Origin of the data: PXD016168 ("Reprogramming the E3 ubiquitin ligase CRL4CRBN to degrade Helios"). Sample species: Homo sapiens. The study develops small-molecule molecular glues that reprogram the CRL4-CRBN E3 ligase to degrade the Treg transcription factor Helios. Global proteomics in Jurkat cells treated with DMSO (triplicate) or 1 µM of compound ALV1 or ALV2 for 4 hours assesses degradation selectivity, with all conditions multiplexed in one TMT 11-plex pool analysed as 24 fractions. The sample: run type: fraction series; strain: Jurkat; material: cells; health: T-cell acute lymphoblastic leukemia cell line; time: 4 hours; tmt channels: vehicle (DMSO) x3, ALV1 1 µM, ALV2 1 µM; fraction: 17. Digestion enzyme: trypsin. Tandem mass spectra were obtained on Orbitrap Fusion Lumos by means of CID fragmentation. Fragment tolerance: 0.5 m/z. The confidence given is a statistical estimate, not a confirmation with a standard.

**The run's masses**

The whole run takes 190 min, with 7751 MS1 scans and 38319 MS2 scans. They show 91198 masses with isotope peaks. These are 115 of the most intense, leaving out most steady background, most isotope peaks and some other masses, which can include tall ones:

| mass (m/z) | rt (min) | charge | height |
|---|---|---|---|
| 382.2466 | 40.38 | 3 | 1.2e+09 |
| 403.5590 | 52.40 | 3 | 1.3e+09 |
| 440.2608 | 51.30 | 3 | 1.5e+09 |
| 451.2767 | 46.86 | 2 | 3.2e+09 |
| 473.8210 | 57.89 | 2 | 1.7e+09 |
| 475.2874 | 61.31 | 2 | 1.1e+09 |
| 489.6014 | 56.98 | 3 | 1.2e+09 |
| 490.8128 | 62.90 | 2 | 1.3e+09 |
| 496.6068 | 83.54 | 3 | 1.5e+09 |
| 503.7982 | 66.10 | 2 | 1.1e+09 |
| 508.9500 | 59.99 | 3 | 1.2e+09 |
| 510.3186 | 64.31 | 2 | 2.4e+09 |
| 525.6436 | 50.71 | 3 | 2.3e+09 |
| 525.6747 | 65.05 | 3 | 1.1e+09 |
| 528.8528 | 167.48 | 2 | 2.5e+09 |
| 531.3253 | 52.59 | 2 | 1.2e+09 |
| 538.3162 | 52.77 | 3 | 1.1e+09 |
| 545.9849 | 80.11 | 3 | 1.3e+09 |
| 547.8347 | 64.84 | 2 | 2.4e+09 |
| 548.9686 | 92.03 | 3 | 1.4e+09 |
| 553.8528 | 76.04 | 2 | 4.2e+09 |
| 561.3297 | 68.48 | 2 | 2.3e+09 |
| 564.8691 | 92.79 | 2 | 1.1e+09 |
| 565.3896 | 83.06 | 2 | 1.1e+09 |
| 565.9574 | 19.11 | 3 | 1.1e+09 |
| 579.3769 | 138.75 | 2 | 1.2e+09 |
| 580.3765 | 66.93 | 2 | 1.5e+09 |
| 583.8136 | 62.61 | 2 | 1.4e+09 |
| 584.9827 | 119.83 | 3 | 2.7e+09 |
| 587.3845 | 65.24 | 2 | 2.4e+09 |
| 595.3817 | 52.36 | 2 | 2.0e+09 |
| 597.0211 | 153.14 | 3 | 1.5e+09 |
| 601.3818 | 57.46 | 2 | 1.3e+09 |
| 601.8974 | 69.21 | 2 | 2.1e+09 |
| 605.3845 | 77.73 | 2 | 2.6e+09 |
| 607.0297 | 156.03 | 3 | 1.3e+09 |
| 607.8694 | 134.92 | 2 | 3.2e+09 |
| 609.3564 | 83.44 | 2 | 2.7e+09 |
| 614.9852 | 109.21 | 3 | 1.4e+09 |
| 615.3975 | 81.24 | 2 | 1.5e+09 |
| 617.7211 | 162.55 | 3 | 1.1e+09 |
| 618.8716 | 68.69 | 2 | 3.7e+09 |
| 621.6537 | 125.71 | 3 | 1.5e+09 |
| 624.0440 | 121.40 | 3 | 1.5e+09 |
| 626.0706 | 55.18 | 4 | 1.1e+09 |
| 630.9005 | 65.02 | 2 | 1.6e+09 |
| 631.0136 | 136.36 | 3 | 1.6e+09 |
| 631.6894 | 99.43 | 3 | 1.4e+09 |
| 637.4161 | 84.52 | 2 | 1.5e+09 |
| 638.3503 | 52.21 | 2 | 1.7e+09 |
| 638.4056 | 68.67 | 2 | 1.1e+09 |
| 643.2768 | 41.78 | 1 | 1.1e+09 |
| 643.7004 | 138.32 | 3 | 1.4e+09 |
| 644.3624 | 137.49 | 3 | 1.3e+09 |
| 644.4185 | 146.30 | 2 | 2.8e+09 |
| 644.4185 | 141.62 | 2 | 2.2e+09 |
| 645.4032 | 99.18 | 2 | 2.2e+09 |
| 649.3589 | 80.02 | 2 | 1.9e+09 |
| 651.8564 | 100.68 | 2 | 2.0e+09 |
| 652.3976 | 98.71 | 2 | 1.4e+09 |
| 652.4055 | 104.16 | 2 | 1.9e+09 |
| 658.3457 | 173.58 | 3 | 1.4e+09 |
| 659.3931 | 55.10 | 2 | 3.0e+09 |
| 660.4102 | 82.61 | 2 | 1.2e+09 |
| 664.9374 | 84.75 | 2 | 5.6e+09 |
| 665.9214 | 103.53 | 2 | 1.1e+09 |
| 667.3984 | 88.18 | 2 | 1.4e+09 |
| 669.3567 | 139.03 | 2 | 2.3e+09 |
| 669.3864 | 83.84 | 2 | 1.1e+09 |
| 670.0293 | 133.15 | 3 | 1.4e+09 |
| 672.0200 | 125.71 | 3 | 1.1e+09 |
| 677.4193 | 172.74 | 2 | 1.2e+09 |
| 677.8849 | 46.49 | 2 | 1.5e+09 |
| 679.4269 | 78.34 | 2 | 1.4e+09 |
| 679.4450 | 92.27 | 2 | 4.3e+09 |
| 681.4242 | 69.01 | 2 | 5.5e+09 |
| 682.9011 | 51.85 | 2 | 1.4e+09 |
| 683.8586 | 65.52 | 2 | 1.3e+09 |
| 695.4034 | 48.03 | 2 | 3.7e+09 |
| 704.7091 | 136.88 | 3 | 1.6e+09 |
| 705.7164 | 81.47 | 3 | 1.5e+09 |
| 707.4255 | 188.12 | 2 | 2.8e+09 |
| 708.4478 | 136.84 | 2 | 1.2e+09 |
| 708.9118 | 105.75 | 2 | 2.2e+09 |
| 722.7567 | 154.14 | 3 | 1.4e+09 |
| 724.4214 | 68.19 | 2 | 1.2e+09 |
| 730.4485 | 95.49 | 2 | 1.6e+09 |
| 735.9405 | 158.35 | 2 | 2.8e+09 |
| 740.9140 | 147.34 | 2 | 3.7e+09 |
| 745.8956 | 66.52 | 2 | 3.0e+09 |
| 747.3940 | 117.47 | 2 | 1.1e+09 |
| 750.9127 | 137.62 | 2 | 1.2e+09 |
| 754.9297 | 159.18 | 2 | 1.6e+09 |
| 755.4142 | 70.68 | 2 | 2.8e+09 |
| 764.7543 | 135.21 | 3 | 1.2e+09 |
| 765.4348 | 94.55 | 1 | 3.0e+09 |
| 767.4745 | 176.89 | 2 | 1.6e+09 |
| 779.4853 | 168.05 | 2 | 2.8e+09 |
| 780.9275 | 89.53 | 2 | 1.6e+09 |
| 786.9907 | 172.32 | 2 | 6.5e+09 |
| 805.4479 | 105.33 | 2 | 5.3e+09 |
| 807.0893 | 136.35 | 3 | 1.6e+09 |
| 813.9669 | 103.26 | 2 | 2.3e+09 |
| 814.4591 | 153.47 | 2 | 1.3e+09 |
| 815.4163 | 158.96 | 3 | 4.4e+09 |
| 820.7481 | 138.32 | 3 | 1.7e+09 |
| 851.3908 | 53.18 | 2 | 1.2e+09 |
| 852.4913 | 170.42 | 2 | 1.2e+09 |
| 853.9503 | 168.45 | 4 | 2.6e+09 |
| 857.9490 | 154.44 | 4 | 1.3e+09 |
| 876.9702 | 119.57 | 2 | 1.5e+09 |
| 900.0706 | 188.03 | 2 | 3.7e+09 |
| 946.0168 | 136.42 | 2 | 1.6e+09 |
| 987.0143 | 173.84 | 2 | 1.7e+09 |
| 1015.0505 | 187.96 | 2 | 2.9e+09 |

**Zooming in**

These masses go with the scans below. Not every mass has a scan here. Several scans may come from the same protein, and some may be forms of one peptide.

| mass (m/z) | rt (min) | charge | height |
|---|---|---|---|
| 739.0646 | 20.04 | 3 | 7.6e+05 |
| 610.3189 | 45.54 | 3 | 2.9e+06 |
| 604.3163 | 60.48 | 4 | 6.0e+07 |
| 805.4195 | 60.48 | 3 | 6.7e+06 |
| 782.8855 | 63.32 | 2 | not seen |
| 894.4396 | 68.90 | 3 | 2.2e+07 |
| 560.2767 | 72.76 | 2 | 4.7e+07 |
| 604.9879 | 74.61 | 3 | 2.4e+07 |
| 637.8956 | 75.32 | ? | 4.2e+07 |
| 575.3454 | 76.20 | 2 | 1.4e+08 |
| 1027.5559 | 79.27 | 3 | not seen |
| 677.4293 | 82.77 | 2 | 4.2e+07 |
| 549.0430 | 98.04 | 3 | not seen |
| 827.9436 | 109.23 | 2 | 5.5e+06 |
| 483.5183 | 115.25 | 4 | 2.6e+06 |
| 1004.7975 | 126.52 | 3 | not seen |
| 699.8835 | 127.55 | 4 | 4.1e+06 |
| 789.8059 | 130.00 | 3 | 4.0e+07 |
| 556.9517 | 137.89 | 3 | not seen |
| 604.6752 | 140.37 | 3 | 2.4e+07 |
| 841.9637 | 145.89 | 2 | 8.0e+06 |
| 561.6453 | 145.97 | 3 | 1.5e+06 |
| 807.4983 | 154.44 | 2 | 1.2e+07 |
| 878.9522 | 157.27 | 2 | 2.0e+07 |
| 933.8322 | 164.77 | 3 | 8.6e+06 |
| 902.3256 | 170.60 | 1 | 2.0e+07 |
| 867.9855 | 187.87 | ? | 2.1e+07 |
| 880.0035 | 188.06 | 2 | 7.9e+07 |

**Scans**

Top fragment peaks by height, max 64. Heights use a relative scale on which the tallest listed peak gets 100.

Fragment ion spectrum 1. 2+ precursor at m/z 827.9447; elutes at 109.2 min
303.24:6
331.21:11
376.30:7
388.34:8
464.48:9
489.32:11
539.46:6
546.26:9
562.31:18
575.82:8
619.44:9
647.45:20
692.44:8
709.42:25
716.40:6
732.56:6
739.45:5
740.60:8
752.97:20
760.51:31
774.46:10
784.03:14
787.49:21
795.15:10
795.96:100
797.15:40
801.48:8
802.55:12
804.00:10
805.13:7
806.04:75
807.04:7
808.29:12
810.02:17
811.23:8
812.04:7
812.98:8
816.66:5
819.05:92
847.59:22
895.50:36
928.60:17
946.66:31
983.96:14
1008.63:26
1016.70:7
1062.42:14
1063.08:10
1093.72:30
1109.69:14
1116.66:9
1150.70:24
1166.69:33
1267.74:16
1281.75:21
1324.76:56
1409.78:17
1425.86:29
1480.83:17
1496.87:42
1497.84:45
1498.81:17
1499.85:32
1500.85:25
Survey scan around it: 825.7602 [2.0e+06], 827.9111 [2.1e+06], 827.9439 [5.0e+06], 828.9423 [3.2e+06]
Matched peaks: 562.31 -> y5, 709.42 -> y6 +F, 895.50 -> y8 +SV, 1008.63 -> y9 +L, 1109.69 -> y10 +T, 1166.69 -> y11 +G, 1267.74 -> y12 +T, 1324.76 -> y13 +G, 331.21 -> b1 +(+229.16)-T, 388.34 -> b2 +G, 489.32 -> b3 +T, 546.26 -> b4 +G, 647.45 -> b5 +T, 760.51 -> b6 +L, 847.59 -> b7 +S, 946.66 -> b8 +V, 1093.72 -> b9 +F, 1150.70 -> b10 +G, 1281.75 -> b11 +M, 1409.78 -> b12 +Q, 1480.83 -> b13 +A, 692.44 -> y6-17, 928.60 -> b8-18, 303.24 -> a1, 619.44 -> a5, 732.56 -> a6, 819.05 -> p-18^2
ID: (+229.16)-TGTGTLSVFGMQAR (secure, 99%)
Protein: Thymidylate synthase (TYMS, P04818)

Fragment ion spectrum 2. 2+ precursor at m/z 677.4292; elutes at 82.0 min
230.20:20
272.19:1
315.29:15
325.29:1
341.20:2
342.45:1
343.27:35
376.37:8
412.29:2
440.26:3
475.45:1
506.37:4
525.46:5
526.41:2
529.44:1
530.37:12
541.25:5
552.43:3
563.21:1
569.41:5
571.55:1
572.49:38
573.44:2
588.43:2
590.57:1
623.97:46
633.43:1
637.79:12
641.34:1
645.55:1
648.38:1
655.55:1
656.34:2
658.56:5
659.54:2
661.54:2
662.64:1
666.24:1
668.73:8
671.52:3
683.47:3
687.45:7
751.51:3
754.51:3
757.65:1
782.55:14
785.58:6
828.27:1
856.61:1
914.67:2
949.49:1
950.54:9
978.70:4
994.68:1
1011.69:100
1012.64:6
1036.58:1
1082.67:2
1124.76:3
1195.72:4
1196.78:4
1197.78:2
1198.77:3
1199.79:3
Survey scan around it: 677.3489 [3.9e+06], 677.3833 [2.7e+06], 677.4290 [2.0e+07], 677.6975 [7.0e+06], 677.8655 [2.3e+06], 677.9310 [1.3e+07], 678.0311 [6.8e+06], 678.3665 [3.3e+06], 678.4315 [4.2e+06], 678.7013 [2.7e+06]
Matched peaks: 376.37 -> y1 +K(+229.16), 475.45 -> y2 +V, 572.49 -> y3 +P, 671.52 -> y4 +V, 785.58 -> y5 +N, 1011.69 -> y7 +PE, 506.37 -> y7^2, 343.27 -> b1 +(+229.16)-I, 440.26 -> b2 +P, 569.41 -> b3 +E, 683.47 -> b4 +N, 782.55 -> b5 +V, 978.70 -> b7 +PV, 552.43 -> b3-17, 315.29 -> a1, 412.29 -> a2, 754.51 -> a5, 668.73 -> p-18^2, 573.44 -> y3 M+1, 1012.64 -> y7 M+1
ID: (+229.16)-IPENVPVK(+229.16) (secure, 99%)
Protein: Charged multivesicular body protein 6 (CHMP6, Q96FZ7)

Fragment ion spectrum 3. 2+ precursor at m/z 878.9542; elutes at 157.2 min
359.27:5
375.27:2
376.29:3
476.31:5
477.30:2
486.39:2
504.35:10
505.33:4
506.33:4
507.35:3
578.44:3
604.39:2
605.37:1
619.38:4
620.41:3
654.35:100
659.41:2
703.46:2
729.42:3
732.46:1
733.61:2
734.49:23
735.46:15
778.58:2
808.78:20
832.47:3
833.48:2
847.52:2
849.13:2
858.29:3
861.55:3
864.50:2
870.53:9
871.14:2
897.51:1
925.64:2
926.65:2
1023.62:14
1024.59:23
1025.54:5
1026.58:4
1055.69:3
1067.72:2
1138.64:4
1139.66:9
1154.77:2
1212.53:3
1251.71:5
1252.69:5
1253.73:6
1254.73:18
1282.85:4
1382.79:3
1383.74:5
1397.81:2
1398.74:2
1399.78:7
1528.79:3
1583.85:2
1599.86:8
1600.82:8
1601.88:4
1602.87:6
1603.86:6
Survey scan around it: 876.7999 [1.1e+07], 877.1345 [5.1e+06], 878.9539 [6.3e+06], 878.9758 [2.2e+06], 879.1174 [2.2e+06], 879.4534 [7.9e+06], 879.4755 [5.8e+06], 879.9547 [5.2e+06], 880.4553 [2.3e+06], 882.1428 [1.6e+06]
Matched peaks: 375.27 -> y3 +LSR, 504.35 -> y4 +E, 1023.62 -> y8, 1251.71 -> y10 +LD, 359.27 -> b1 +(+229.16)-E, 506.33 -> b2 +F, 734.49 -> b4 +LD, 897.51 -> b5 +Y, 1025.54 -> b6 +Q, 1253.73 -> b8 +LD, 1382.79 -> b9 +E, 505.33 -> y4 M+1, 1026.58 -> b6 M+1
ID: (+229.16)-EFLDYQLDELSR (secure, 99%)
Protein: Probable helicase senataxin (SETX, Q7Z333)

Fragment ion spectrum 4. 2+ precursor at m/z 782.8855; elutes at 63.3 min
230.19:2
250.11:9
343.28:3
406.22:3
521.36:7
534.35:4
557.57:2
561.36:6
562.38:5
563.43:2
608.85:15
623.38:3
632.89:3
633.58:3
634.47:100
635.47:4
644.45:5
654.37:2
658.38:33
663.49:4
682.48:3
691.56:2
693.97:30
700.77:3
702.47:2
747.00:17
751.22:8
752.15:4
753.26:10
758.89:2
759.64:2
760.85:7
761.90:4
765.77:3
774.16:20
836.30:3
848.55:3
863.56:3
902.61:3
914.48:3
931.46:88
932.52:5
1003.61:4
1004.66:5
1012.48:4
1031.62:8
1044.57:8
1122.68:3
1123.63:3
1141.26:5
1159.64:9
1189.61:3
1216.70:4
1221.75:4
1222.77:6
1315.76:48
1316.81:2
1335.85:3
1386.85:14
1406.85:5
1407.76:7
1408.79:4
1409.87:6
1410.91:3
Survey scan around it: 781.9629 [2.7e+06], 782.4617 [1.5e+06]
Matched peaks: 250.11 -> y2 +AC(+57.02), 406.22 -> y4 +GV, 534.35 -> y5 +Q, 663.49 -> y6 +E, 931.46 -> y9 +PGN, 1044.57 -> y10 +L, 521.36 -> b2 +(+229.16)-QY, 634.47 -> b3 +L, 902.61 -> b6 +PGN, 1031.62 -> b7 +E, 1159.64 -> b8 +Q, 1216.70 -> b9 +G, 1315.76 -> b10 +V, 1386.85 -> b11 +A, 914.48 -> y9-17, 1189.61 -> y11-18, 1003.61 -> a7, 774.16 -> p-18^2, 635.47 -> b3 M+1, 932.52 -> y9 M+1, 1316.81 -> b10 M+1
ID: (+229.16)-QYLPGNEQGVAC(+57.02) (secure, 99%)
Protein: Probable cytosolic iron-sulfur protein assembly protein CIAO1 (CIAO1, O76071)

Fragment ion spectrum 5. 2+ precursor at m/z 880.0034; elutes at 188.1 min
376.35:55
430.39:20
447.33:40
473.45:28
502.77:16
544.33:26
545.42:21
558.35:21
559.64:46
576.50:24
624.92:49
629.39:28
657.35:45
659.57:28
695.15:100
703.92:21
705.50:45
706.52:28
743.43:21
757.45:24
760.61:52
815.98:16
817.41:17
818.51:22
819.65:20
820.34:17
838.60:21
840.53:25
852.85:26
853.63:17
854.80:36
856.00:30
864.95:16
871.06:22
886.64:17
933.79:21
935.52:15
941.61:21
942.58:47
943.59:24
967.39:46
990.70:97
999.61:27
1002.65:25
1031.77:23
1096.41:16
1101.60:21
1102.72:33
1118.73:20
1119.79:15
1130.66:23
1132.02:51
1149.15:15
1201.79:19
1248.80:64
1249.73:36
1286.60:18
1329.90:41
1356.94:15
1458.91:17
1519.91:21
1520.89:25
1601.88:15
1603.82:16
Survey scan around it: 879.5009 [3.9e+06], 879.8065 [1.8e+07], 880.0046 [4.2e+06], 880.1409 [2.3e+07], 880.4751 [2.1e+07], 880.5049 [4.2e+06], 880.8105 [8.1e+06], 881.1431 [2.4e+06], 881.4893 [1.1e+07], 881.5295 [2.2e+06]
Matched peaks: 757.45 -> y7, 886.64 -> y8 +E, 999.61 -> y9 +L, 1130.66 -> y10 +M, 1201.79 -> y11 +A, 1329.90 -> y13 +GA, 1458.91 -> y14 +E, 430.39 -> b2 +(+229.16)-AE, 558.35 -> b4 +GA, 629.39 -> b5 +A, 760.61 -> b6 +M, 1002.65 -> b8 +LE, 871.06 -> p-18^2
ID: (+229.16)-AEGAAMLELVGSILR (secure, 99%)
Protein: Speckle targeted PIP5K1A-regulated poly(A) polymerase (TUT1, Q9H6E5)

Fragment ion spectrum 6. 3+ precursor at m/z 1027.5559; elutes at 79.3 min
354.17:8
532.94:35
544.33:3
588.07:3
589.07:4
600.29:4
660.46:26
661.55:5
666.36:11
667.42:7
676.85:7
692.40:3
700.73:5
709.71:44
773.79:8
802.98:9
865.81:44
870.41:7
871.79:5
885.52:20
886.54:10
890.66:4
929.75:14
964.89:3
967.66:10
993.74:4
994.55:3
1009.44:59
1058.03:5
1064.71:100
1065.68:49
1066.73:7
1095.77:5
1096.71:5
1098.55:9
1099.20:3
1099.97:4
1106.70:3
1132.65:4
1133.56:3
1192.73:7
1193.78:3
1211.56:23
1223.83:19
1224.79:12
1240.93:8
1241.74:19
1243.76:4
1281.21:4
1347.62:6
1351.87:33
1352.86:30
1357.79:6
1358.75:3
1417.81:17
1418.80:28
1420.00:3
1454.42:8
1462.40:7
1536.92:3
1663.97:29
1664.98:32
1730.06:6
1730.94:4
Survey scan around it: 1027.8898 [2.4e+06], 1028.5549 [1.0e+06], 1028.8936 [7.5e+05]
Matched peaks: 544.33 -> y5, 967.66 -> y9, 1064.71 -> y10 +P, 532.94 -> y10^2, 1192.73 -> y11 +Q, 1417.81 -> y13 +PQ, 709.71 -> y13^2, 773.79 -> y14^2 +Q, 1730.06 -> y16 +PS, 865.81 -> y16^2, 929.75 -> y17^2 +Q, 993.74 -> y18^2 +Q, 1098.55 -> y20^2 +PL, 1211.56 -> y22^2 +PQ, 660.46 -> b3 +(+42.01)-M(+15.99)LK(+229.16), 885.52 -> b5 +PQ, 1095.77 -> b7 +PL, 1223.83 -> b8 +Q, 1351.87 -> b9 +Q, 1663.97 -> b12 +PSQ, 1009.44 -> b15^2 +PQQ, 661.55 -> b3 M+1, 886.54 -> b5 M+1, 1065.68 -> y10 M+1, 1193.78 -> y11 M+1, 1224.79 -> b8 M+1, 1352.86 -> b9 M+1, 1664.98 -> b12 M+1, 1730.94 -> y16 M+1
ID: (+42.01)-M(+15.99)LK(+229.16)PQPLQQPSQPQQPPPTQQAVAR (secure, 99%)
Protein: Ataxin-2-like protein (ATXN2L, Q8WWM7)

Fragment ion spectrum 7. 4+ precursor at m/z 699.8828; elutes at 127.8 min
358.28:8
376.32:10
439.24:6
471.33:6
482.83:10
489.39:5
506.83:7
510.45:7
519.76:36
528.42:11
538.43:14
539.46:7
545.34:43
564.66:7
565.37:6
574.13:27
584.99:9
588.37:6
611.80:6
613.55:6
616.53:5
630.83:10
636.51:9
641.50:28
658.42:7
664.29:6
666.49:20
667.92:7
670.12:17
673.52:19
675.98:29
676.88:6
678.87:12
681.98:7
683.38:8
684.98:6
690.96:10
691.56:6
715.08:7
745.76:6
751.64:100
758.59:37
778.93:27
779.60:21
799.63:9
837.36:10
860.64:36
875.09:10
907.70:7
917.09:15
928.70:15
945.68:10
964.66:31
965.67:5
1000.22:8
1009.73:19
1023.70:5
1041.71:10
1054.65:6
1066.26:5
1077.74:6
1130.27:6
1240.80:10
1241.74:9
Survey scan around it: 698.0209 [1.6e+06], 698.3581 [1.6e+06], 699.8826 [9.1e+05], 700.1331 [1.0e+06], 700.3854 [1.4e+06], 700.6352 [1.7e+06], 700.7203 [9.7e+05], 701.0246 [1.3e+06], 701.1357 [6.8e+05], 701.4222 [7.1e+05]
Matched peaks: 538.43 -> y4, 666.49 -> y5 +Q, 779.60 -> y6 +I, 907.70 -> y7 +Q, 964.66 -> y8 +G, 482.83 -> y8^2, 1077.74 -> y9 +L, 1240.80 -> y10 +Y, 684.98 -> y11^2 +Q, 1000.22 -> y17^2, 751.64 -> y19^3 +PR, 545.34 -> b3 +(+229.16)-DAE, 565.37 -> b8^2, 658.42 -> b10^2 +GE, 715.08 -> b11^2 +L, 778.93 -> b12^2 +Q, 519.76 -> b12^3, 860.64 -> b13^2 +Y, 574.13 -> b13^3, 917.09 -> b14^2 +L, 945.68 -> b15^2 +G, 630.83 -> b15^3, 1009.73 -> b16^2 +Q, 673.52 -> b16^3, 1066.26 -> b17^2 +I, 1130.27 -> b18^2 +Q, 799.63 -> b19^3 +H, 837.36 -> b20^3 +I, 875.09 -> b21^3 +L, 965.67 -> y8 M+1, 1241.74 -> y10 M+1
ID: (+229.16)-DAEPRPPHGELQYLGQIQHILR (secure, 99%)
Protein: Thymidylate synthase (TYMS, P04818)

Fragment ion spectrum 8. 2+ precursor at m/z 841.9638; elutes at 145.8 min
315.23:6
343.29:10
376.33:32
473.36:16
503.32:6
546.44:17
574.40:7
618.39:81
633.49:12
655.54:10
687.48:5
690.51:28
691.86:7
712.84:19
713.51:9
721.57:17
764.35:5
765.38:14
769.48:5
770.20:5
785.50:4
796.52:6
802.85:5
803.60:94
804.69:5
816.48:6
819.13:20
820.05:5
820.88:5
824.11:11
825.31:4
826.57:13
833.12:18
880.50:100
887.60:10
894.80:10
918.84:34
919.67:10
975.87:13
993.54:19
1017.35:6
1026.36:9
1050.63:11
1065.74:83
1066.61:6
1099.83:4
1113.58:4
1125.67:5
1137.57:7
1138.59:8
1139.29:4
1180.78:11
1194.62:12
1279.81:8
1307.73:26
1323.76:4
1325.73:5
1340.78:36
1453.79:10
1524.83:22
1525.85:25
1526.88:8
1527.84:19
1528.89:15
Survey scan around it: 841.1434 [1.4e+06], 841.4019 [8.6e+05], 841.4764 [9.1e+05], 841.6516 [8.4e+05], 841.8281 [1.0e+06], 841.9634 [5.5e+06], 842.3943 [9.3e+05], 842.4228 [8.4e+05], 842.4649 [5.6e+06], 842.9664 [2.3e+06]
Matched peaks: 376.33 -> y1 +K(+229.16), 546.44 -> y3 +GI, 633.49 -> y4 +S, 690.51 -> y5 +G, 803.60 -> y6 +L, 918.84 -> y7 +D, 1065.74 -> y8 +F, 1180.78 -> y9 +D, 1340.78 -> y10 +C(+57.02), 343.29 -> b1 +(+229.16)-I, 503.32 -> b2 +C(+57.02), 618.39 -> b3 +D, 765.38 -> b4 +F, 880.50 -> b5 +D, 993.54 -> b6 +L, 1050.63 -> b7 +G, 1137.57 -> b8 +S, 1194.62 -> b9 +G, 1307.73 -> b10 +I, 785.50 -> y6-18, 1323.76 -> y10-17, 315.23 -> a1, 1279.81 -> a10, 833.12 -> p-18^2, 804.69 -> y6 M+1, 919.67 -> y7 M+1, 1066.61 -> y8 M+1
ID: (+229.16)-IC(+57.02)DFDLGSGIK(+229.16) (secure, 99%)
Protein: MAP kinase-interacting serine/threonine-protein kinase 2 (MKNK2, Q9HBH9)

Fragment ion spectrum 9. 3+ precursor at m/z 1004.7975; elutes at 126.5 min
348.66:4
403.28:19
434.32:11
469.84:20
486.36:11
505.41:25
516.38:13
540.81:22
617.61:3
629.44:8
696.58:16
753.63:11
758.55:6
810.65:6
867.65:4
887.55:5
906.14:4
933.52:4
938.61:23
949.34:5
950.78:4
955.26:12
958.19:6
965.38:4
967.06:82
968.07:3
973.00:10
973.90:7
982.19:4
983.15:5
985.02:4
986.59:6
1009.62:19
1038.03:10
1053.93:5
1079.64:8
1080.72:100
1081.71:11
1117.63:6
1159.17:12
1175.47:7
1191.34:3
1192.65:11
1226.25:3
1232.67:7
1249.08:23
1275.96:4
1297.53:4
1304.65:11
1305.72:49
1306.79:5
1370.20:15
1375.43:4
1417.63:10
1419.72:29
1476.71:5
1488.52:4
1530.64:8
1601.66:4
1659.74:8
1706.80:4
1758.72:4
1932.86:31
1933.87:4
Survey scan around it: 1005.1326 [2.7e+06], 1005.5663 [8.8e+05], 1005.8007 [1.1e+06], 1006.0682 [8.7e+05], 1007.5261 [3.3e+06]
Matched peaks: 403.28 -> y3 +EVR, 516.38 -> y4 +L, 629.44 -> y5 +L, 758.55 -> y6 +E, 887.55 -> y7 +E, 1117.63 -> y9 +DD, 1232.67 -> y10 +D, 1476.71 -> y12 +DE, 1706.80 -> y14 +DD, 1932.86 -> y16 +PE, 967.06 -> y16^2, 1038.03 -> y18^2 +AA, 1159.17 -> y22^2, 486.36 -> b4, 696.58 -> b6 +PL, 753.63 -> b7 +G, 810.65 -> b8 +G, 867.65 -> b9 +G, 434.32 -> b9^2, 938.61 -> b10 +A, 469.84 -> b10^2, 1009.62 -> b11 +A, 505.41 -> b11^2, 1080.72 -> b12 +A, 540.81 -> b12^2, 1306.79 -> b14 +PE, 1192.65 -> b23^2, 1249.08 -> b24^2 +L, 1305.72 -> b25^2 +L, 1370.20 -> b26^2 +E, 1419.72 -> b27^2 +V, 1081.71 -> b12 M+1, 1933.87 -> y16 M+1
ID: (+229.16)-AAGGPLGGGAAAPEDDDEDDDEELLEVR (secure, 99%)
Protein: Transcription factor SOX-12 (SOX12, O15370)

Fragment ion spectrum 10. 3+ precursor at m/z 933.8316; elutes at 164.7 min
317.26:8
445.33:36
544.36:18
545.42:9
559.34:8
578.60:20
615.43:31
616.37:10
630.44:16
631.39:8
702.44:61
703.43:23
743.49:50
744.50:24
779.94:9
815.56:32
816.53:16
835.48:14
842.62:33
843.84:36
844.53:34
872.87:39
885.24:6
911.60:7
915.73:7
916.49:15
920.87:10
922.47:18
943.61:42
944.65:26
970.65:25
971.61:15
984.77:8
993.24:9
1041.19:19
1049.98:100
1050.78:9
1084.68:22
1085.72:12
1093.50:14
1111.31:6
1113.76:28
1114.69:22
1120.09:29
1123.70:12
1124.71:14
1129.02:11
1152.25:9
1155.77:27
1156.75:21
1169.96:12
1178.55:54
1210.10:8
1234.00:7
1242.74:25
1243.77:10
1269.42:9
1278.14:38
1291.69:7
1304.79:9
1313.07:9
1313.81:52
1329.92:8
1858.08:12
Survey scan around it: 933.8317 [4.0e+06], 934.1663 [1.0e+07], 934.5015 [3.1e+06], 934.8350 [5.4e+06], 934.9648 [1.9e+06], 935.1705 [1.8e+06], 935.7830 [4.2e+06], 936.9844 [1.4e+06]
Matched peaks: 445.33 -> y4, 544.36 -> y5 +V, 615.43 -> y6 +A, 702.44 -> y7 +S, 815.56 -> y8 +L, 943.61 -> y9 +Q, 1113.76 -> y11 +GI, 915.73 -> y18^2, 559.34 -> b3 +(+229.16)-SLE, 630.44 -> b4 +A, 743.49 -> b5 +I, 842.62 -> b6 +V, 970.65 -> b7 +Q, 1084.68 -> b8 +N, 1155.77 -> b9 +A, 578.60 -> b9^2, 1242.74 -> b10 +S, 1329.92 -> b11 +S, 843.84 -> b14^2 +DNQ, 872.87 -> b15^2 +G, 993.24 -> b17^2 +IQ, 1049.98 -> b18^2 +L, 1093.50 -> b19^2 +S, 1129.02 -> b20^2 +A, 1178.55 -> b21^2 +V, 1278.14 -> b23^2 +QA, 1313.07 -> b24^2 +A, 317.26 -> y3 or b1, 616.37 -> y6 M+1, 631.39 -> b4 M+1, 703.43 -> y7 M+1, 744.50 -> b5 M+1, 816.53 -> y8 M+1, 944.65 -> y9 M+1, 971.61 -> b7 M+1, 1114.69 -> y11 M+1, 1156.75 -> b9 M+1, 1243.77 -> b10 M+1
ID: (+229.16)-SLEAIVQNASSDNQGIQLSAVQAAR (secure, 99%)
Protein: Importin subunit alpha-3 (KPNA4, O00629)

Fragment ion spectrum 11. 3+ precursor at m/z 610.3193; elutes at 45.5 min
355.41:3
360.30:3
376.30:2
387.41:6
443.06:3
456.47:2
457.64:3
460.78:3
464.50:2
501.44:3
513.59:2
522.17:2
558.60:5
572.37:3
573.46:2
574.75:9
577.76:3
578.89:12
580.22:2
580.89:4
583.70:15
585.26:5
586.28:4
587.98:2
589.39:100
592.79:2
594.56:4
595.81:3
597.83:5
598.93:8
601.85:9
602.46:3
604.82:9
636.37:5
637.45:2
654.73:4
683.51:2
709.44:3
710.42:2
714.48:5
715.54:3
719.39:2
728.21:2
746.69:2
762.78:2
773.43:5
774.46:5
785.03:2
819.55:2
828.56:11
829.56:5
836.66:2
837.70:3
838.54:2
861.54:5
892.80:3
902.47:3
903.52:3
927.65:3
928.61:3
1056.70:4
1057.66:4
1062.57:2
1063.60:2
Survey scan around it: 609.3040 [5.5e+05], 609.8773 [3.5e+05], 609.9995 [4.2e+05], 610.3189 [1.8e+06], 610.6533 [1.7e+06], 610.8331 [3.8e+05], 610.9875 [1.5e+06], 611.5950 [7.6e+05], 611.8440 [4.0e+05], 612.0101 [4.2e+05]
Matched peaks: 636.37 -> y5, 773.43 -> y6 +H, 387.41 -> y6^2, 902.47 -> y7 +E, 501.44 -> y8^2 +V, 714.48 -> b4, 828.56 -> b5 +N, 927.65 -> b6 +V, 1056.70 -> b7 +E, 637.45 -> y5 M+1, 715.54 -> b4 M+1, 829.56 -> b5 M+1
ID: (+229.16)-LLEENVEHNM(+15.99)ISR (secure, 99%)
Protein: Probable helicase senataxin (SETX, Q7Z333)

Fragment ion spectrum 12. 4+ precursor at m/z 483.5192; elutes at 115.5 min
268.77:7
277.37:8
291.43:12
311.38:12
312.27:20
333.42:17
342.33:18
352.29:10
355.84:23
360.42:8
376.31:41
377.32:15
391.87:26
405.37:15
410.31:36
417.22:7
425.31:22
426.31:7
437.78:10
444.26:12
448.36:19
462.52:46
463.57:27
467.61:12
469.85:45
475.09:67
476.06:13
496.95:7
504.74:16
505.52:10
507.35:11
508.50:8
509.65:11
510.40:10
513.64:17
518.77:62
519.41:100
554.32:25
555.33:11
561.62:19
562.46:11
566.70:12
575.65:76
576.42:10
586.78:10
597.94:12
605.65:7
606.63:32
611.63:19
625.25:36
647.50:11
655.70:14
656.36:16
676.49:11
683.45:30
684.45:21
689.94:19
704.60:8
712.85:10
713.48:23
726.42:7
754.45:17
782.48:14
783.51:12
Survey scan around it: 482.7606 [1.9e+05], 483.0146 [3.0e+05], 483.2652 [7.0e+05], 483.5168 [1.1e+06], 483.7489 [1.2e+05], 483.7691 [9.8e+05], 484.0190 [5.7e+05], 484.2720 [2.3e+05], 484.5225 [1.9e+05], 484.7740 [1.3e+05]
Matched peaks: 312.27 -> y2 +HR, 425.31 -> y3 +I, 554.32 -> y4 +E, 683.45 -> y5 +E, 782.48 -> y6 +V, 448.36 -> y7^2 +L, 611.63 -> y10^2 +VNL, 444.26 -> b2 +(+229.16)-VD, 291.43 -> b3^2 +H, 355.84 -> b4^2 +E, 405.37 -> b5^2 +V, 462.52 -> b6^2 +N, 518.77 -> b7^2 +L, 575.65 -> b8^2 +L, 625.25 -> b9^2 +V, 555.33 -> y4 M+1
ID: (+229.16)-VDHEVNLLVEEIHR (secure, 99%)
Protein: Costars family protein ABRACL (ABRACL, Q9P1F3)

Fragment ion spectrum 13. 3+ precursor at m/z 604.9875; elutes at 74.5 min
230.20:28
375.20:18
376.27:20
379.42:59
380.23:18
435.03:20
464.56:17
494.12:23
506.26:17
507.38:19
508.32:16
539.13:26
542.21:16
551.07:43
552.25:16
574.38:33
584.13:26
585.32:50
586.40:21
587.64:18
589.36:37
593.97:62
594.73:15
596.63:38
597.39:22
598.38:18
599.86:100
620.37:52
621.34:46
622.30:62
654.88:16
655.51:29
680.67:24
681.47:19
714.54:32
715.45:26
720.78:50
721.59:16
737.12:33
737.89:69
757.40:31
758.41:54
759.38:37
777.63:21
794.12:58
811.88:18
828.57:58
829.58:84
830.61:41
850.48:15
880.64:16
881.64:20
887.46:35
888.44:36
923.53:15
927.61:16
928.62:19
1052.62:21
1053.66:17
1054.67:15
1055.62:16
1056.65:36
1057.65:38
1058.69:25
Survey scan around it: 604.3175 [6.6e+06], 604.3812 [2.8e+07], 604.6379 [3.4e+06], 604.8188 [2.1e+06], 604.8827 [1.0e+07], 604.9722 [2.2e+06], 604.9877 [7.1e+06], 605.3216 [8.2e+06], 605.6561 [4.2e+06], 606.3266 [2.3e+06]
Compared with scan 11, the neutral mass is about 16.00 Da lighter. The peaks in common include that scan's b4, b5, b6 and b7. Shifted by that mass, divided by the ion's charge: scan 11's y5 to 620.37, y6 to 757.40, y6^2 to 379.42.
Matched peaks: 375.20 -> y3 +ISR, 506.26 -> y4 +M, 620.37 -> y5 +N, 757.40 -> y6 +H, 379.42 -> y6^2, 585.32 -> b3 +(+229.16)-LLE, 714.54 -> b4 +E, 828.57 -> b5 +N, 927.61 -> b6 +V, 464.56 -> b6^2, 1056.65 -> b7 +E, 586.40 -> b3 M+1
ID: (+229.16)-LLEENVEHNMISR (secure, 99%)
Protein: Probable helicase senataxin (SETX, Q7Z333)

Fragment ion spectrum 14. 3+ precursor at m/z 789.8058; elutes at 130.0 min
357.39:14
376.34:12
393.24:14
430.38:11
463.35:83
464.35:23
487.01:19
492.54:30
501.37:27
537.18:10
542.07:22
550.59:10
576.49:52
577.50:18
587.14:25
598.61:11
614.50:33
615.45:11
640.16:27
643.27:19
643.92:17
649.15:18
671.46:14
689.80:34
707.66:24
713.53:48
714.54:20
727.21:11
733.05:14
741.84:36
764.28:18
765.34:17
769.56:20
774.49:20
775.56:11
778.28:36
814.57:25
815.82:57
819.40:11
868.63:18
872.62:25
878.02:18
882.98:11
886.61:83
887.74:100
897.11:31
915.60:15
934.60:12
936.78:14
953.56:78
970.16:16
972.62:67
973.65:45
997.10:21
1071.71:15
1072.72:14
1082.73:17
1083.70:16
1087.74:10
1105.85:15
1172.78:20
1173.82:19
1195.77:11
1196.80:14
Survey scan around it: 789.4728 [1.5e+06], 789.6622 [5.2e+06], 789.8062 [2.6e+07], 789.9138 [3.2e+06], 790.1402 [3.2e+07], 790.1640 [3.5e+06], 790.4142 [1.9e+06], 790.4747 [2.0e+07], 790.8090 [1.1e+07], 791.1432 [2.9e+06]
Matched peaks: 376.34 -> y1 +K(+229.16), 463.35 -> y2 +S, 576.49 -> y3 +I, 713.53 -> y4 +H, 357.39 -> y4^2, 814.57 -> y5 +T, 915.60 -> y6 +T, 972.62 -> y7 +G, 487.01 -> y7^2, 1071.71 -> y8 +V, 1172.78 -> y9 +T, 587.14 -> y9^2, 741.84 -> y12^2 +PVL, 430.38 -> b2 +(+229.16)-SI, 501.37 -> b3 +A, 614.50 -> b4 +I, 671.46 -> b5 +G, 886.61 -> b7 +SQ, 492.54 -> b8^2 +P, 1082.73 -> b9 +V, 542.07 -> b9^2, 1195.77 -> b10 +L, 598.61 -> b10^2, 649.15 -> b11^2 +T, 727.21 -> b13^2 +VG, 887.74 -> b16-18^2, 868.63 -> b7-18 or y15-18^2, 464.35 -> y2 M+1, 577.50 -> y3 M+1, 615.45 -> b4 M+1, 714.54 -> y4 M+1, 973.65 -> y7 M+1
ID: (+229.16)-SIAIGSQPVLTVGTTHISK(+229.16) (secure, 99%)
Protein: Endoplasmic reticulum lectin 1 (ERLEC1, Q96DZ1)

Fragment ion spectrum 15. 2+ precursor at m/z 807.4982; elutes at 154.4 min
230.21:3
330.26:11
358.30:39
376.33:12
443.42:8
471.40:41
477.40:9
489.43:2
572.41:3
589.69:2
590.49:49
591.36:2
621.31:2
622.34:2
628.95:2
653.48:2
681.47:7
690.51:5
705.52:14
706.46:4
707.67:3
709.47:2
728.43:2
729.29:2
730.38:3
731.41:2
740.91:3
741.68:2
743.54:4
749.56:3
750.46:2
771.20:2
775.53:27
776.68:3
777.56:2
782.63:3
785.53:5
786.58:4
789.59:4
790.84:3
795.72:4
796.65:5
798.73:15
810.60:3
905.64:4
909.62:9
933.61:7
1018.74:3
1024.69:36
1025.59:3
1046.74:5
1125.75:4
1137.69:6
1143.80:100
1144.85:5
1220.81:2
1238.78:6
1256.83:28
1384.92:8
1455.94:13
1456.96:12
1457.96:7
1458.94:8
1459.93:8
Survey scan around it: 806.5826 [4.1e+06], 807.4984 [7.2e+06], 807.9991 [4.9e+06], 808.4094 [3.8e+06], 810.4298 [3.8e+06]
Matched peaks: 376.33 -> y1 +K(+229.16), 477.40 -> y2 +T, 590.49 -> y3 +L, 705.52 -> y4 +D, 933.61 -> y6 +EV, 1046.74 -> y7 +L, 1143.80 -> y8 +P, 1256.83 -> y9 +L, 628.95 -> y9^2, 358.30 -> b1 +(+229.16)-Q, 471.40 -> b2 +L, 681.47 -> b4 +PL, 810.60 -> b5 +E, 909.62 -> b6 +V, 1024.69 -> b7 +D, 1137.69 -> b8 +L, 1125.75 -> y8-18, 1220.81 -> b9-18, 330.26 -> a1, 443.42 -> a2, 653.48 -> a4, 782.63 -> a5, 798.73 -> p-18^2, 591.36 -> y3 M+1, 706.46 -> y4 M+1, 1025.59 -> b7 M+1, 1144.85 -> y8 M+1
ID: (+229.16)-QLPLEVDLTK(+229.16) (secure, 99%)
Protein: DNA repair protein RAD52 homolog (RAD52, P43351)

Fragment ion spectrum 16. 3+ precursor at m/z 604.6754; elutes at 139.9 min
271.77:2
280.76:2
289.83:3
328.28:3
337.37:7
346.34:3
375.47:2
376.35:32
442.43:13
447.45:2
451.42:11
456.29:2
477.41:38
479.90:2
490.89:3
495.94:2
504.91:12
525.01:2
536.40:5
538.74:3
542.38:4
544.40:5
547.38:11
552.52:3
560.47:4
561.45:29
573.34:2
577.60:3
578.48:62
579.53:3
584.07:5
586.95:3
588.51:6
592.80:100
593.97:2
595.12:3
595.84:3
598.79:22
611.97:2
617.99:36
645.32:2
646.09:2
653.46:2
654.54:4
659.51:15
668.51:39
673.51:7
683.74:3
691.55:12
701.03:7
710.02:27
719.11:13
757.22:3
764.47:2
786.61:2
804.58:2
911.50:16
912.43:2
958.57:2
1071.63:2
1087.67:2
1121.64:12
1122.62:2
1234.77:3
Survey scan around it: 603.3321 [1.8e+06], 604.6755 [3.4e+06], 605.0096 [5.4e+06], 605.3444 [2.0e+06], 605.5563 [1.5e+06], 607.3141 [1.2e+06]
Matched peaks: 376.35 -> y1 +K(+229.16), 477.41 -> y2 +T, 578.48 -> y3 +T, 289.83 -> y3^2, 691.55 -> y4 +L, 804.58 -> y5 +L, 451.42 -> y6^2 +P, 525.01 -> y7^2 +F, 764.47 -> b6, 911.50 -> b7 +F, 504.91 -> b8^2 +P, 1121.64 -> b9 +L, 1234.77 -> b10 +L, 617.99 -> b10^2, 668.51 -> b11^2 +T, 719.11 -> b12^2 +T, 560.47 -> y3-18, 673.51 -> y4-18, 442.43 -> y6-18^2, 552.52 -> b9-18^2, 659.51 -> b11-18^2, 710.02 -> b12-18^2, 561.45 -> b9^2 or y3-17, 598.79 -> p-18^3, 579.53 -> y3 M+1, 912.43 -> b7 M+1, 1122.62 -> b9 M+1
ID: YSLRDEFPLLTTK(+229.16) (secure, 99%)
Protein: Thymidylate synthase (TYMS, P04818)

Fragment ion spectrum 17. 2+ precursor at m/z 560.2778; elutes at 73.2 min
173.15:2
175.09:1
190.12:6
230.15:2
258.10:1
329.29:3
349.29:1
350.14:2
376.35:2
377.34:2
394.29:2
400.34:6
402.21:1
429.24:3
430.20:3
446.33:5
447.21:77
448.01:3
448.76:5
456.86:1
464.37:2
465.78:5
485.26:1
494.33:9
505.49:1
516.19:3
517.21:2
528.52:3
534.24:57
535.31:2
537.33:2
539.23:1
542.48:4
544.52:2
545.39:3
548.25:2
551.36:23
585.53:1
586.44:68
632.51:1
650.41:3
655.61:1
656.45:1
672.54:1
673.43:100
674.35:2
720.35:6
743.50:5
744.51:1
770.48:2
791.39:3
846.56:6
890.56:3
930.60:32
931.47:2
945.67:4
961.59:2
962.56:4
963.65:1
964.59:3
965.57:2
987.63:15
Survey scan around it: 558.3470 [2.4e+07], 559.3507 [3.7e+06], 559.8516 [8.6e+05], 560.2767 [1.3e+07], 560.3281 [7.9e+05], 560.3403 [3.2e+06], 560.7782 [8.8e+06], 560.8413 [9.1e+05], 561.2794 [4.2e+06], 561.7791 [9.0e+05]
Matched peaks: 190.12 -> y2 +GN, 350.14 -> y3 +C(+57.02), 447.21 -> y4 +P, 534.24 -> y5 +S, 720.35 -> y6 +W, 791.39 -> y7 +A, 329.29 -> b1 +(+229.16)-V, 400.34 -> b2 +A, 586.44 -> b3 +W, 673.43 -> b4 +S, 770.48 -> b5 +P, 930.60 -> b6 +C(+57.02), 987.63 -> b7 +G, 173.15 -> y2-17, 429.24 -> y4-18, 516.19 -> y5-18, 551.36 -> p-18^2, 535.31 -> y5 M+1, 674.35 -> b4 M+1, 931.47 -> b6 M+1
ID: (+229.16)-VAWSPC(+57.02)GN (secure, 99%)
Protein: Probable cytosolic iron-sulfur protein assembly protein CIAO1 (CIAO1, O76071)

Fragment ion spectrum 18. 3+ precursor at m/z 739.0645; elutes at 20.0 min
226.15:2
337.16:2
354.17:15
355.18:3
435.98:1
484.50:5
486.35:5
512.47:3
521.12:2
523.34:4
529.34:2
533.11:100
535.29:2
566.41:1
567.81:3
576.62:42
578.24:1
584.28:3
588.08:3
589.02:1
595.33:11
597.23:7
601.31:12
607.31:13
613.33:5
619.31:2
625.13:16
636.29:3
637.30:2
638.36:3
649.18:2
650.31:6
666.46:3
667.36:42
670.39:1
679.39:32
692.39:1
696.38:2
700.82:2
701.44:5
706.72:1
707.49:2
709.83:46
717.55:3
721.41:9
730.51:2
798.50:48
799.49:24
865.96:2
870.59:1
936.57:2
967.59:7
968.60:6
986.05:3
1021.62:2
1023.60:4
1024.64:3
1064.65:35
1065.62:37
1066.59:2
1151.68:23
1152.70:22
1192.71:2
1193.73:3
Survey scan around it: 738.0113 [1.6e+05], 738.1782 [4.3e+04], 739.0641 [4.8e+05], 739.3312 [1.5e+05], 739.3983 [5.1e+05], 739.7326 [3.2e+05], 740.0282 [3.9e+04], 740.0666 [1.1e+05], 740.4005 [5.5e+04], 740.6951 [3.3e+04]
Against scan 6, this peptide measures about 865.47 Da lighter. The peaks in common include scan 6's y9, y10, y10^2, y11 and y13^2. Moved by the same mass, divided by the ion's charge: that scan's b9 to 486.35 (b2 here), b12 to 798.50 (b5 here), b15^2 to 576.62 (b8^2 here).
Matched peaks: 967.59 -> y9, 484.50 -> y9^2, 1064.65 -> y10 +P, 533.11 -> y10^2, 1192.71 -> y11 +Q, 709.83 -> y13^2 +PQ, 486.35 -> b2 +(+229.16)-QQ, 670.39 -> b4 +PS, 798.50 -> b5 +Q, 1023.60 -> b7 +PQ, 1151.68 -> b8 +Q, 576.62 -> b8^2, 625.13 -> b9^2 +P, 799.49 -> b5 M+1, 1024.64 -> b7 M+1
ID: (+229.16)-QQPSQPQQPPPTQQAVAR (probable, 90%)
Protein: Ataxin-2-like protein (ATXN2L, Q8WWM7)

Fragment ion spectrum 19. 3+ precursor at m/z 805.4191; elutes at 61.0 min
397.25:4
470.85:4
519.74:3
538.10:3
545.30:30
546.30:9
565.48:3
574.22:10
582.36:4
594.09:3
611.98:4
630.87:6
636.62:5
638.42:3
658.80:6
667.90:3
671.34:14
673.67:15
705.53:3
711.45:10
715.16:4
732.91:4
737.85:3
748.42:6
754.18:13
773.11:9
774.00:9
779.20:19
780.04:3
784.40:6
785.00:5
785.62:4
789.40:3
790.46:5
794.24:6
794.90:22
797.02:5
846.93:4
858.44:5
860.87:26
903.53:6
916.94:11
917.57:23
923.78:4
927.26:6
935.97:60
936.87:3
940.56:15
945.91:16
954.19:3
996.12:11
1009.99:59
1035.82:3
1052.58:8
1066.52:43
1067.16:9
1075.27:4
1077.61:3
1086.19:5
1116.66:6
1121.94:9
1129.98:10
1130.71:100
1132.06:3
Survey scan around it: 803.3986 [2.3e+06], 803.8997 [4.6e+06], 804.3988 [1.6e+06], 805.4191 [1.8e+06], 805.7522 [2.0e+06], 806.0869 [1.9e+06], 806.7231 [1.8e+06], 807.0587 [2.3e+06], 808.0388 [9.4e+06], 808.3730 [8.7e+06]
Against scan 7, the neutral mass is about 382.27 Da lighter. The peaks in common include scan 7's b13^2, b13^3, b14^2, b15^2, b16^2, b16^3, b17^2 and b18^2. Moved by the same mass: scan 7's y6 to 397.25 (y3 here), y8 to 582.36 (y5 here), y10 to 858.44 (y7 here).
Matched peaks: 397.25 -> y3 +IQH, 582.36 -> y5 +GQ, 858.44 -> y7 +YL, 935.97 -> y16^2, 545.30 -> b3 +(+229.16)-DAE, 779.20 -> b12^2, 860.87 -> b13^2 +Y, 574.22 -> b13^3, 916.94 -> b14^2 +L, 945.91 -> b15^2 +G, 1009.99 -> b16^2 +Q, 673.67 -> b16^3, 1066.52 -> b17^2 +I, 1129.98 -> b18^2 +Q, 546.30 -> b3 M+1
ID: (+229.16)-DAEPRPPHGELQYLGQIQH (secure, 99%)
Protein: Thymidylate synthase (TYMS, P04818)

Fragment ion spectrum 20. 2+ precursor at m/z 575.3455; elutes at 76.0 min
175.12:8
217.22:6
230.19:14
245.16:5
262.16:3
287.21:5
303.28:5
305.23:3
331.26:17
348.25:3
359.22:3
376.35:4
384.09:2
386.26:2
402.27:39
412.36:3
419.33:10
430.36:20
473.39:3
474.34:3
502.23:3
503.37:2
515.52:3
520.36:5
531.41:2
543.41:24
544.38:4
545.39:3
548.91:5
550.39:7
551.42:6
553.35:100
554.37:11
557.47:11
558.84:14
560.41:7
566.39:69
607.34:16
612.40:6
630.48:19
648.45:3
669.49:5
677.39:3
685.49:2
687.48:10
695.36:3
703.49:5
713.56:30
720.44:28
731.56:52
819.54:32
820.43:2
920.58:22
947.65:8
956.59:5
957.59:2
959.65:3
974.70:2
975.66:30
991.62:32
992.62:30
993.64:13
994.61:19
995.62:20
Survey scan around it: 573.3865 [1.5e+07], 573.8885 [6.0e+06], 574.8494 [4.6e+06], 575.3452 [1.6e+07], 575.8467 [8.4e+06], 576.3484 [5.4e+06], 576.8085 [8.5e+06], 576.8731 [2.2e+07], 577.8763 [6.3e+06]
Matched peaks: no assignments
ID: no confident match

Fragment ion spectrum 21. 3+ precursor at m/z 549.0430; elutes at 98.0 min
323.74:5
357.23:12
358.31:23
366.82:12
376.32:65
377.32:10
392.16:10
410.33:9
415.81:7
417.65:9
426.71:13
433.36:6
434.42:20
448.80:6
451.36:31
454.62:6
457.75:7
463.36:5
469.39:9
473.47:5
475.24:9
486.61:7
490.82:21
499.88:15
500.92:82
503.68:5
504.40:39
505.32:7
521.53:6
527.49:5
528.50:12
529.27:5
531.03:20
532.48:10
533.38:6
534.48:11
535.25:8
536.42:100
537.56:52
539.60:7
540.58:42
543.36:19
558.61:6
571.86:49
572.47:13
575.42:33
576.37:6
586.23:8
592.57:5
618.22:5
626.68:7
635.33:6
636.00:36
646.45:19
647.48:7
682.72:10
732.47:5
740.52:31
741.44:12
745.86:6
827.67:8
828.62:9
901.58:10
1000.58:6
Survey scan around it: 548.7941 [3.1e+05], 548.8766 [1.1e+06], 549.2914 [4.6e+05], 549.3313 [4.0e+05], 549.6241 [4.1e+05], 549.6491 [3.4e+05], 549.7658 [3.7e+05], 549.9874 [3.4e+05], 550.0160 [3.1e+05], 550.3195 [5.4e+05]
Matched peaks: no assignments
ID: no reliable match

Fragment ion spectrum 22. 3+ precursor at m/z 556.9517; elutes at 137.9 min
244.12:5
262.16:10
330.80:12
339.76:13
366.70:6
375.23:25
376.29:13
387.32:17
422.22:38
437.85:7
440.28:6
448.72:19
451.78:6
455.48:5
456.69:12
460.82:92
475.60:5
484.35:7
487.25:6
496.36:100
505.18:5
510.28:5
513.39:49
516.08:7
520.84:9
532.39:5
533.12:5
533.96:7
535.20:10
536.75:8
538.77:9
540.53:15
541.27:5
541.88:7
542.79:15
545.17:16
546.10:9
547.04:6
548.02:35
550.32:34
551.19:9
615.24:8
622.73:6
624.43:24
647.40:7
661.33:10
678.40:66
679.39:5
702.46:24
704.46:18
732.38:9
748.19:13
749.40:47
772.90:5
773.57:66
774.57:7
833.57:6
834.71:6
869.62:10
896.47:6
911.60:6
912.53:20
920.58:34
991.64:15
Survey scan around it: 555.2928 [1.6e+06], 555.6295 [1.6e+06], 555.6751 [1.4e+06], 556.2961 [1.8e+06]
Matched peaks: 262.16 -> y2 +SR, 422.22 -> y3 +C(+57.02), 550.32 -> y4 +Q, 678.40 -> y5 +Q, 339.76 -> y5^2, 749.40 -> y6 +A, 375.23 -> y6^2, 896.47 -> y7 +F, 448.72 -> y7^2, 484.35 -> y8^2 +A, 541.88 -> y9^2 +D, 702.46 -> b4, 773.57 -> b5 +A, 387.32 -> b5^2, 920.58 -> b6 +F, 460.82 -> b6^2, 991.64 -> b7 +A, 496.36 -> b7^2, 624.43 -> b9^2 +QQ, 704.46 -> b10^2 +C(+57.02), 748.19 -> b11^2 +S, 244.12 -> y2-18, 532.39 -> y4-18, 661.33 -> y5-17, 732.38 -> y6-17, 451.78 -> b6-18^2, 551.19 -> y4 M+1, 679.39 -> y5 M+1, 774.57 -> b5 M+1
ID: (+229.16)-MILDAFAQQC(+57.02)SR (secure, 99%)
Protein: BEN domain-containing protein 4 (BEND4, Q6ZU67)

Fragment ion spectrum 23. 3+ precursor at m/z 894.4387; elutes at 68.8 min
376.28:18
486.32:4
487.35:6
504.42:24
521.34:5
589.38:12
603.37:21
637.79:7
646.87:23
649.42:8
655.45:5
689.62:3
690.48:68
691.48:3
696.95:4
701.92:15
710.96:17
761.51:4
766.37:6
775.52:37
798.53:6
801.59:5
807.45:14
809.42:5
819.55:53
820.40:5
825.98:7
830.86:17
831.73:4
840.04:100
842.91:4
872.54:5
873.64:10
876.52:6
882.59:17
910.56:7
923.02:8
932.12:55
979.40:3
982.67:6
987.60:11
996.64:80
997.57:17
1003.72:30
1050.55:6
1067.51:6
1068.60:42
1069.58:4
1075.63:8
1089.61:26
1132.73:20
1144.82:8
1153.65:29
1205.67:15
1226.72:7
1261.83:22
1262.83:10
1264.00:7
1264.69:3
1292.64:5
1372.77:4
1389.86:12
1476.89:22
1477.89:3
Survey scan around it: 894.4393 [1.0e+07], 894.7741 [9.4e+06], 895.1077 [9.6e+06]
Matched peaks: 376.28 -> y1 +K(+229.16), 504.42 -> y2 +Q, 690.48 -> y3 +W, 819.55 -> y4 +E, 1003.72 -> y6 +LA, 1132.73 -> y7 +E, 1261.83 -> y8 +E, 1389.86 -> y9 +Q, 1476.89 -> y10 +S, 807.45 -> y11^2 +H, 521.34 -> b3 +(+229.16)-YGA, 649.42 -> b4 +Q, 809.42 -> b5 +C(+57.02), 910.56 -> b6 +T, 1068.60 -> b8 +SA, 1205.67 -> b9 +H, 603.37 -> b9^2, 1292.64 -> b10 +S, 646.87 -> b10^2, 710.96 -> b11^2 +Q, 775.52 -> b12^2 +E, 840.04 -> b13^2 +E, 932.12 -> b15^2 +LA, 996.64 -> b16^2 +E, 1089.61 -> b17^2 +W, 1153.65 -> b18^2 +Q, 487.35 -> y2-17, 801.59 -> y4-18, 872.54 -> y5-18, 873.64 -> y5-17, 1372.77 -> y9-17, 798.53 -> y11-18^2, 1050.55 -> b8-18, 701.92 -> b11-18^2, 923.02 -> b15-18^2, 987.60 -> b16-18^2, 882.59 -> a6, 691.48 -> y3 M+1, 820.40 -> y4 M+1, 1069.58 -> b8 M+1, 1262.83 -> y8 M+1, 1477.89 -> y10 M+1
ID: (+229.16)-YGAQC(+57.02)TSAHSQEELAEWQK(+229.16) (secure, 99%)
Protein: Probable helicase with zinc finger domain (HELZ, P42694)

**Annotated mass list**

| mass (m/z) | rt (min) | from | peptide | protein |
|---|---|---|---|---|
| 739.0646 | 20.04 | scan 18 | (+229.16)-QQPSQPQQPPPTQQAVAR | ATXN2L |
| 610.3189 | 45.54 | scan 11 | (+229.16)-LLEENVEHNM(+15.99)ISR | SETX |
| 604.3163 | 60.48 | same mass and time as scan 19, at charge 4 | (+229.16)-DAEPRPPHGELQYLGQIQH | TYMS |
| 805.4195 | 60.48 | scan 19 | (+229.16)-DAEPRPPHGELQYLGQIQH | TYMS |
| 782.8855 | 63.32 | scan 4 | (+229.16)-QYLPGNEQGVAC(+57.02) | CIAO1 |
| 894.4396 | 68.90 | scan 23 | (+229.16)-YGAQC(+57.02)TSAHSQEELAEWQK(+229.16) | HELZ |
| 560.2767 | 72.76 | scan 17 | (+229.16)-VAWSPC(+57.02)GN | CIAO1 |
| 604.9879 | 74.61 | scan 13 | (+229.16)-LLEENVEHNMISR | SETX |
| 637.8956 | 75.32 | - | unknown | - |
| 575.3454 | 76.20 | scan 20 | unknown | - |
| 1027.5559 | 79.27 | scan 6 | (+42.01)-M(+15.99)LK(+229.16)PQPLQQPSQPQQPPPTQQAVAR | ATXN2L |
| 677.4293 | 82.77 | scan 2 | (+229.16)-IPENVPVK(+229.16) | CHMP6 |
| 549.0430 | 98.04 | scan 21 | unknown | - |
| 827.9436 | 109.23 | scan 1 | (+229.16)-TGTGTLSVFGMQAR | TYMS |
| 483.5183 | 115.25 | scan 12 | (+229.16)-VDHEVNLLVEEIHR | ABRACL |
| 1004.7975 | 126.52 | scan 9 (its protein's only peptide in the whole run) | (+229.16)-AAGGPLGGGAAAPEDDDEDDDEELLEVR | SOX12 (rests on one peptide) |
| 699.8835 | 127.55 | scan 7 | (+229.16)-DAEPRPPHGELQYLGQIQHILR | TYMS |
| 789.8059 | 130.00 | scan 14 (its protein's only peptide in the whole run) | (+229.16)-SIAIGSQPVLTVGTTHISK(+229.16) | ERLEC1 (rests on one peptide) |
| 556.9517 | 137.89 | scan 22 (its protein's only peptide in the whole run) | (+229.16)-MILDAFAQQC(+57.02)SR | BEND4 (rests on one peptide) |
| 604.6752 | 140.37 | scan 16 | YSLRDEFPLLTTK(+229.16) | TYMS |
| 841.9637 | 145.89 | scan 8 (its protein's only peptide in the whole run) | (+229.16)-IC(+57.02)DFDLGSGIK(+229.16) | MKNK2 (rests on one peptide) |
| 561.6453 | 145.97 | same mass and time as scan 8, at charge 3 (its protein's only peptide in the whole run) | (+229.16)-IC(+57.02)DFDLGSGIK(+229.16) | MKNK2 (rests on one peptide) |
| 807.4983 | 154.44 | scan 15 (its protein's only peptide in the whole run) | (+229.16)-QLPLEVDLTK(+229.16) | RAD52 (rests on one peptide) |
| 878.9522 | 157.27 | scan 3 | (+229.16)-EFLDYQLDELSR | SETX |
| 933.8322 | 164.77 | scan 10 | (+229.16)-SLEAIVQNASSDNQGIQLSAVQAAR | KPNA4 |
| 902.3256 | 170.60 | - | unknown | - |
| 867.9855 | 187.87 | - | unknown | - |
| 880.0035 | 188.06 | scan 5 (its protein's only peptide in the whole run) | (+229.16)-AEGAAMLELVGSILR | TUT1 (rests on one peptide) |

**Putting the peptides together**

- Scans 1, 7, 16 and 19: 4 peptides of Thymidylate synthase (TYMS, P04818). These scans cover residues 21-42 and 51-77 of its 313 residues.
- Scans 3, 11 and 13: 2 peptides of Probable helicase senataxin (SETX, Q7Z333). These scans cover residues 2085-2096 and 2236-2248 of its 2677 residues.
- Scans 4 and 17: 2 peptides of Probable cytosolic iron-sulfur protein assembly protein CIAO1 (CIAO1, O76071). These scans cover residues 67-74 and 223-234 of its 339 residues.
- Scans 6 and 18: 2 peptides of Ataxin-2-like protein (ATXN2L, Q8WWM7). These scans cover residues 1-25 of its 1075 residues.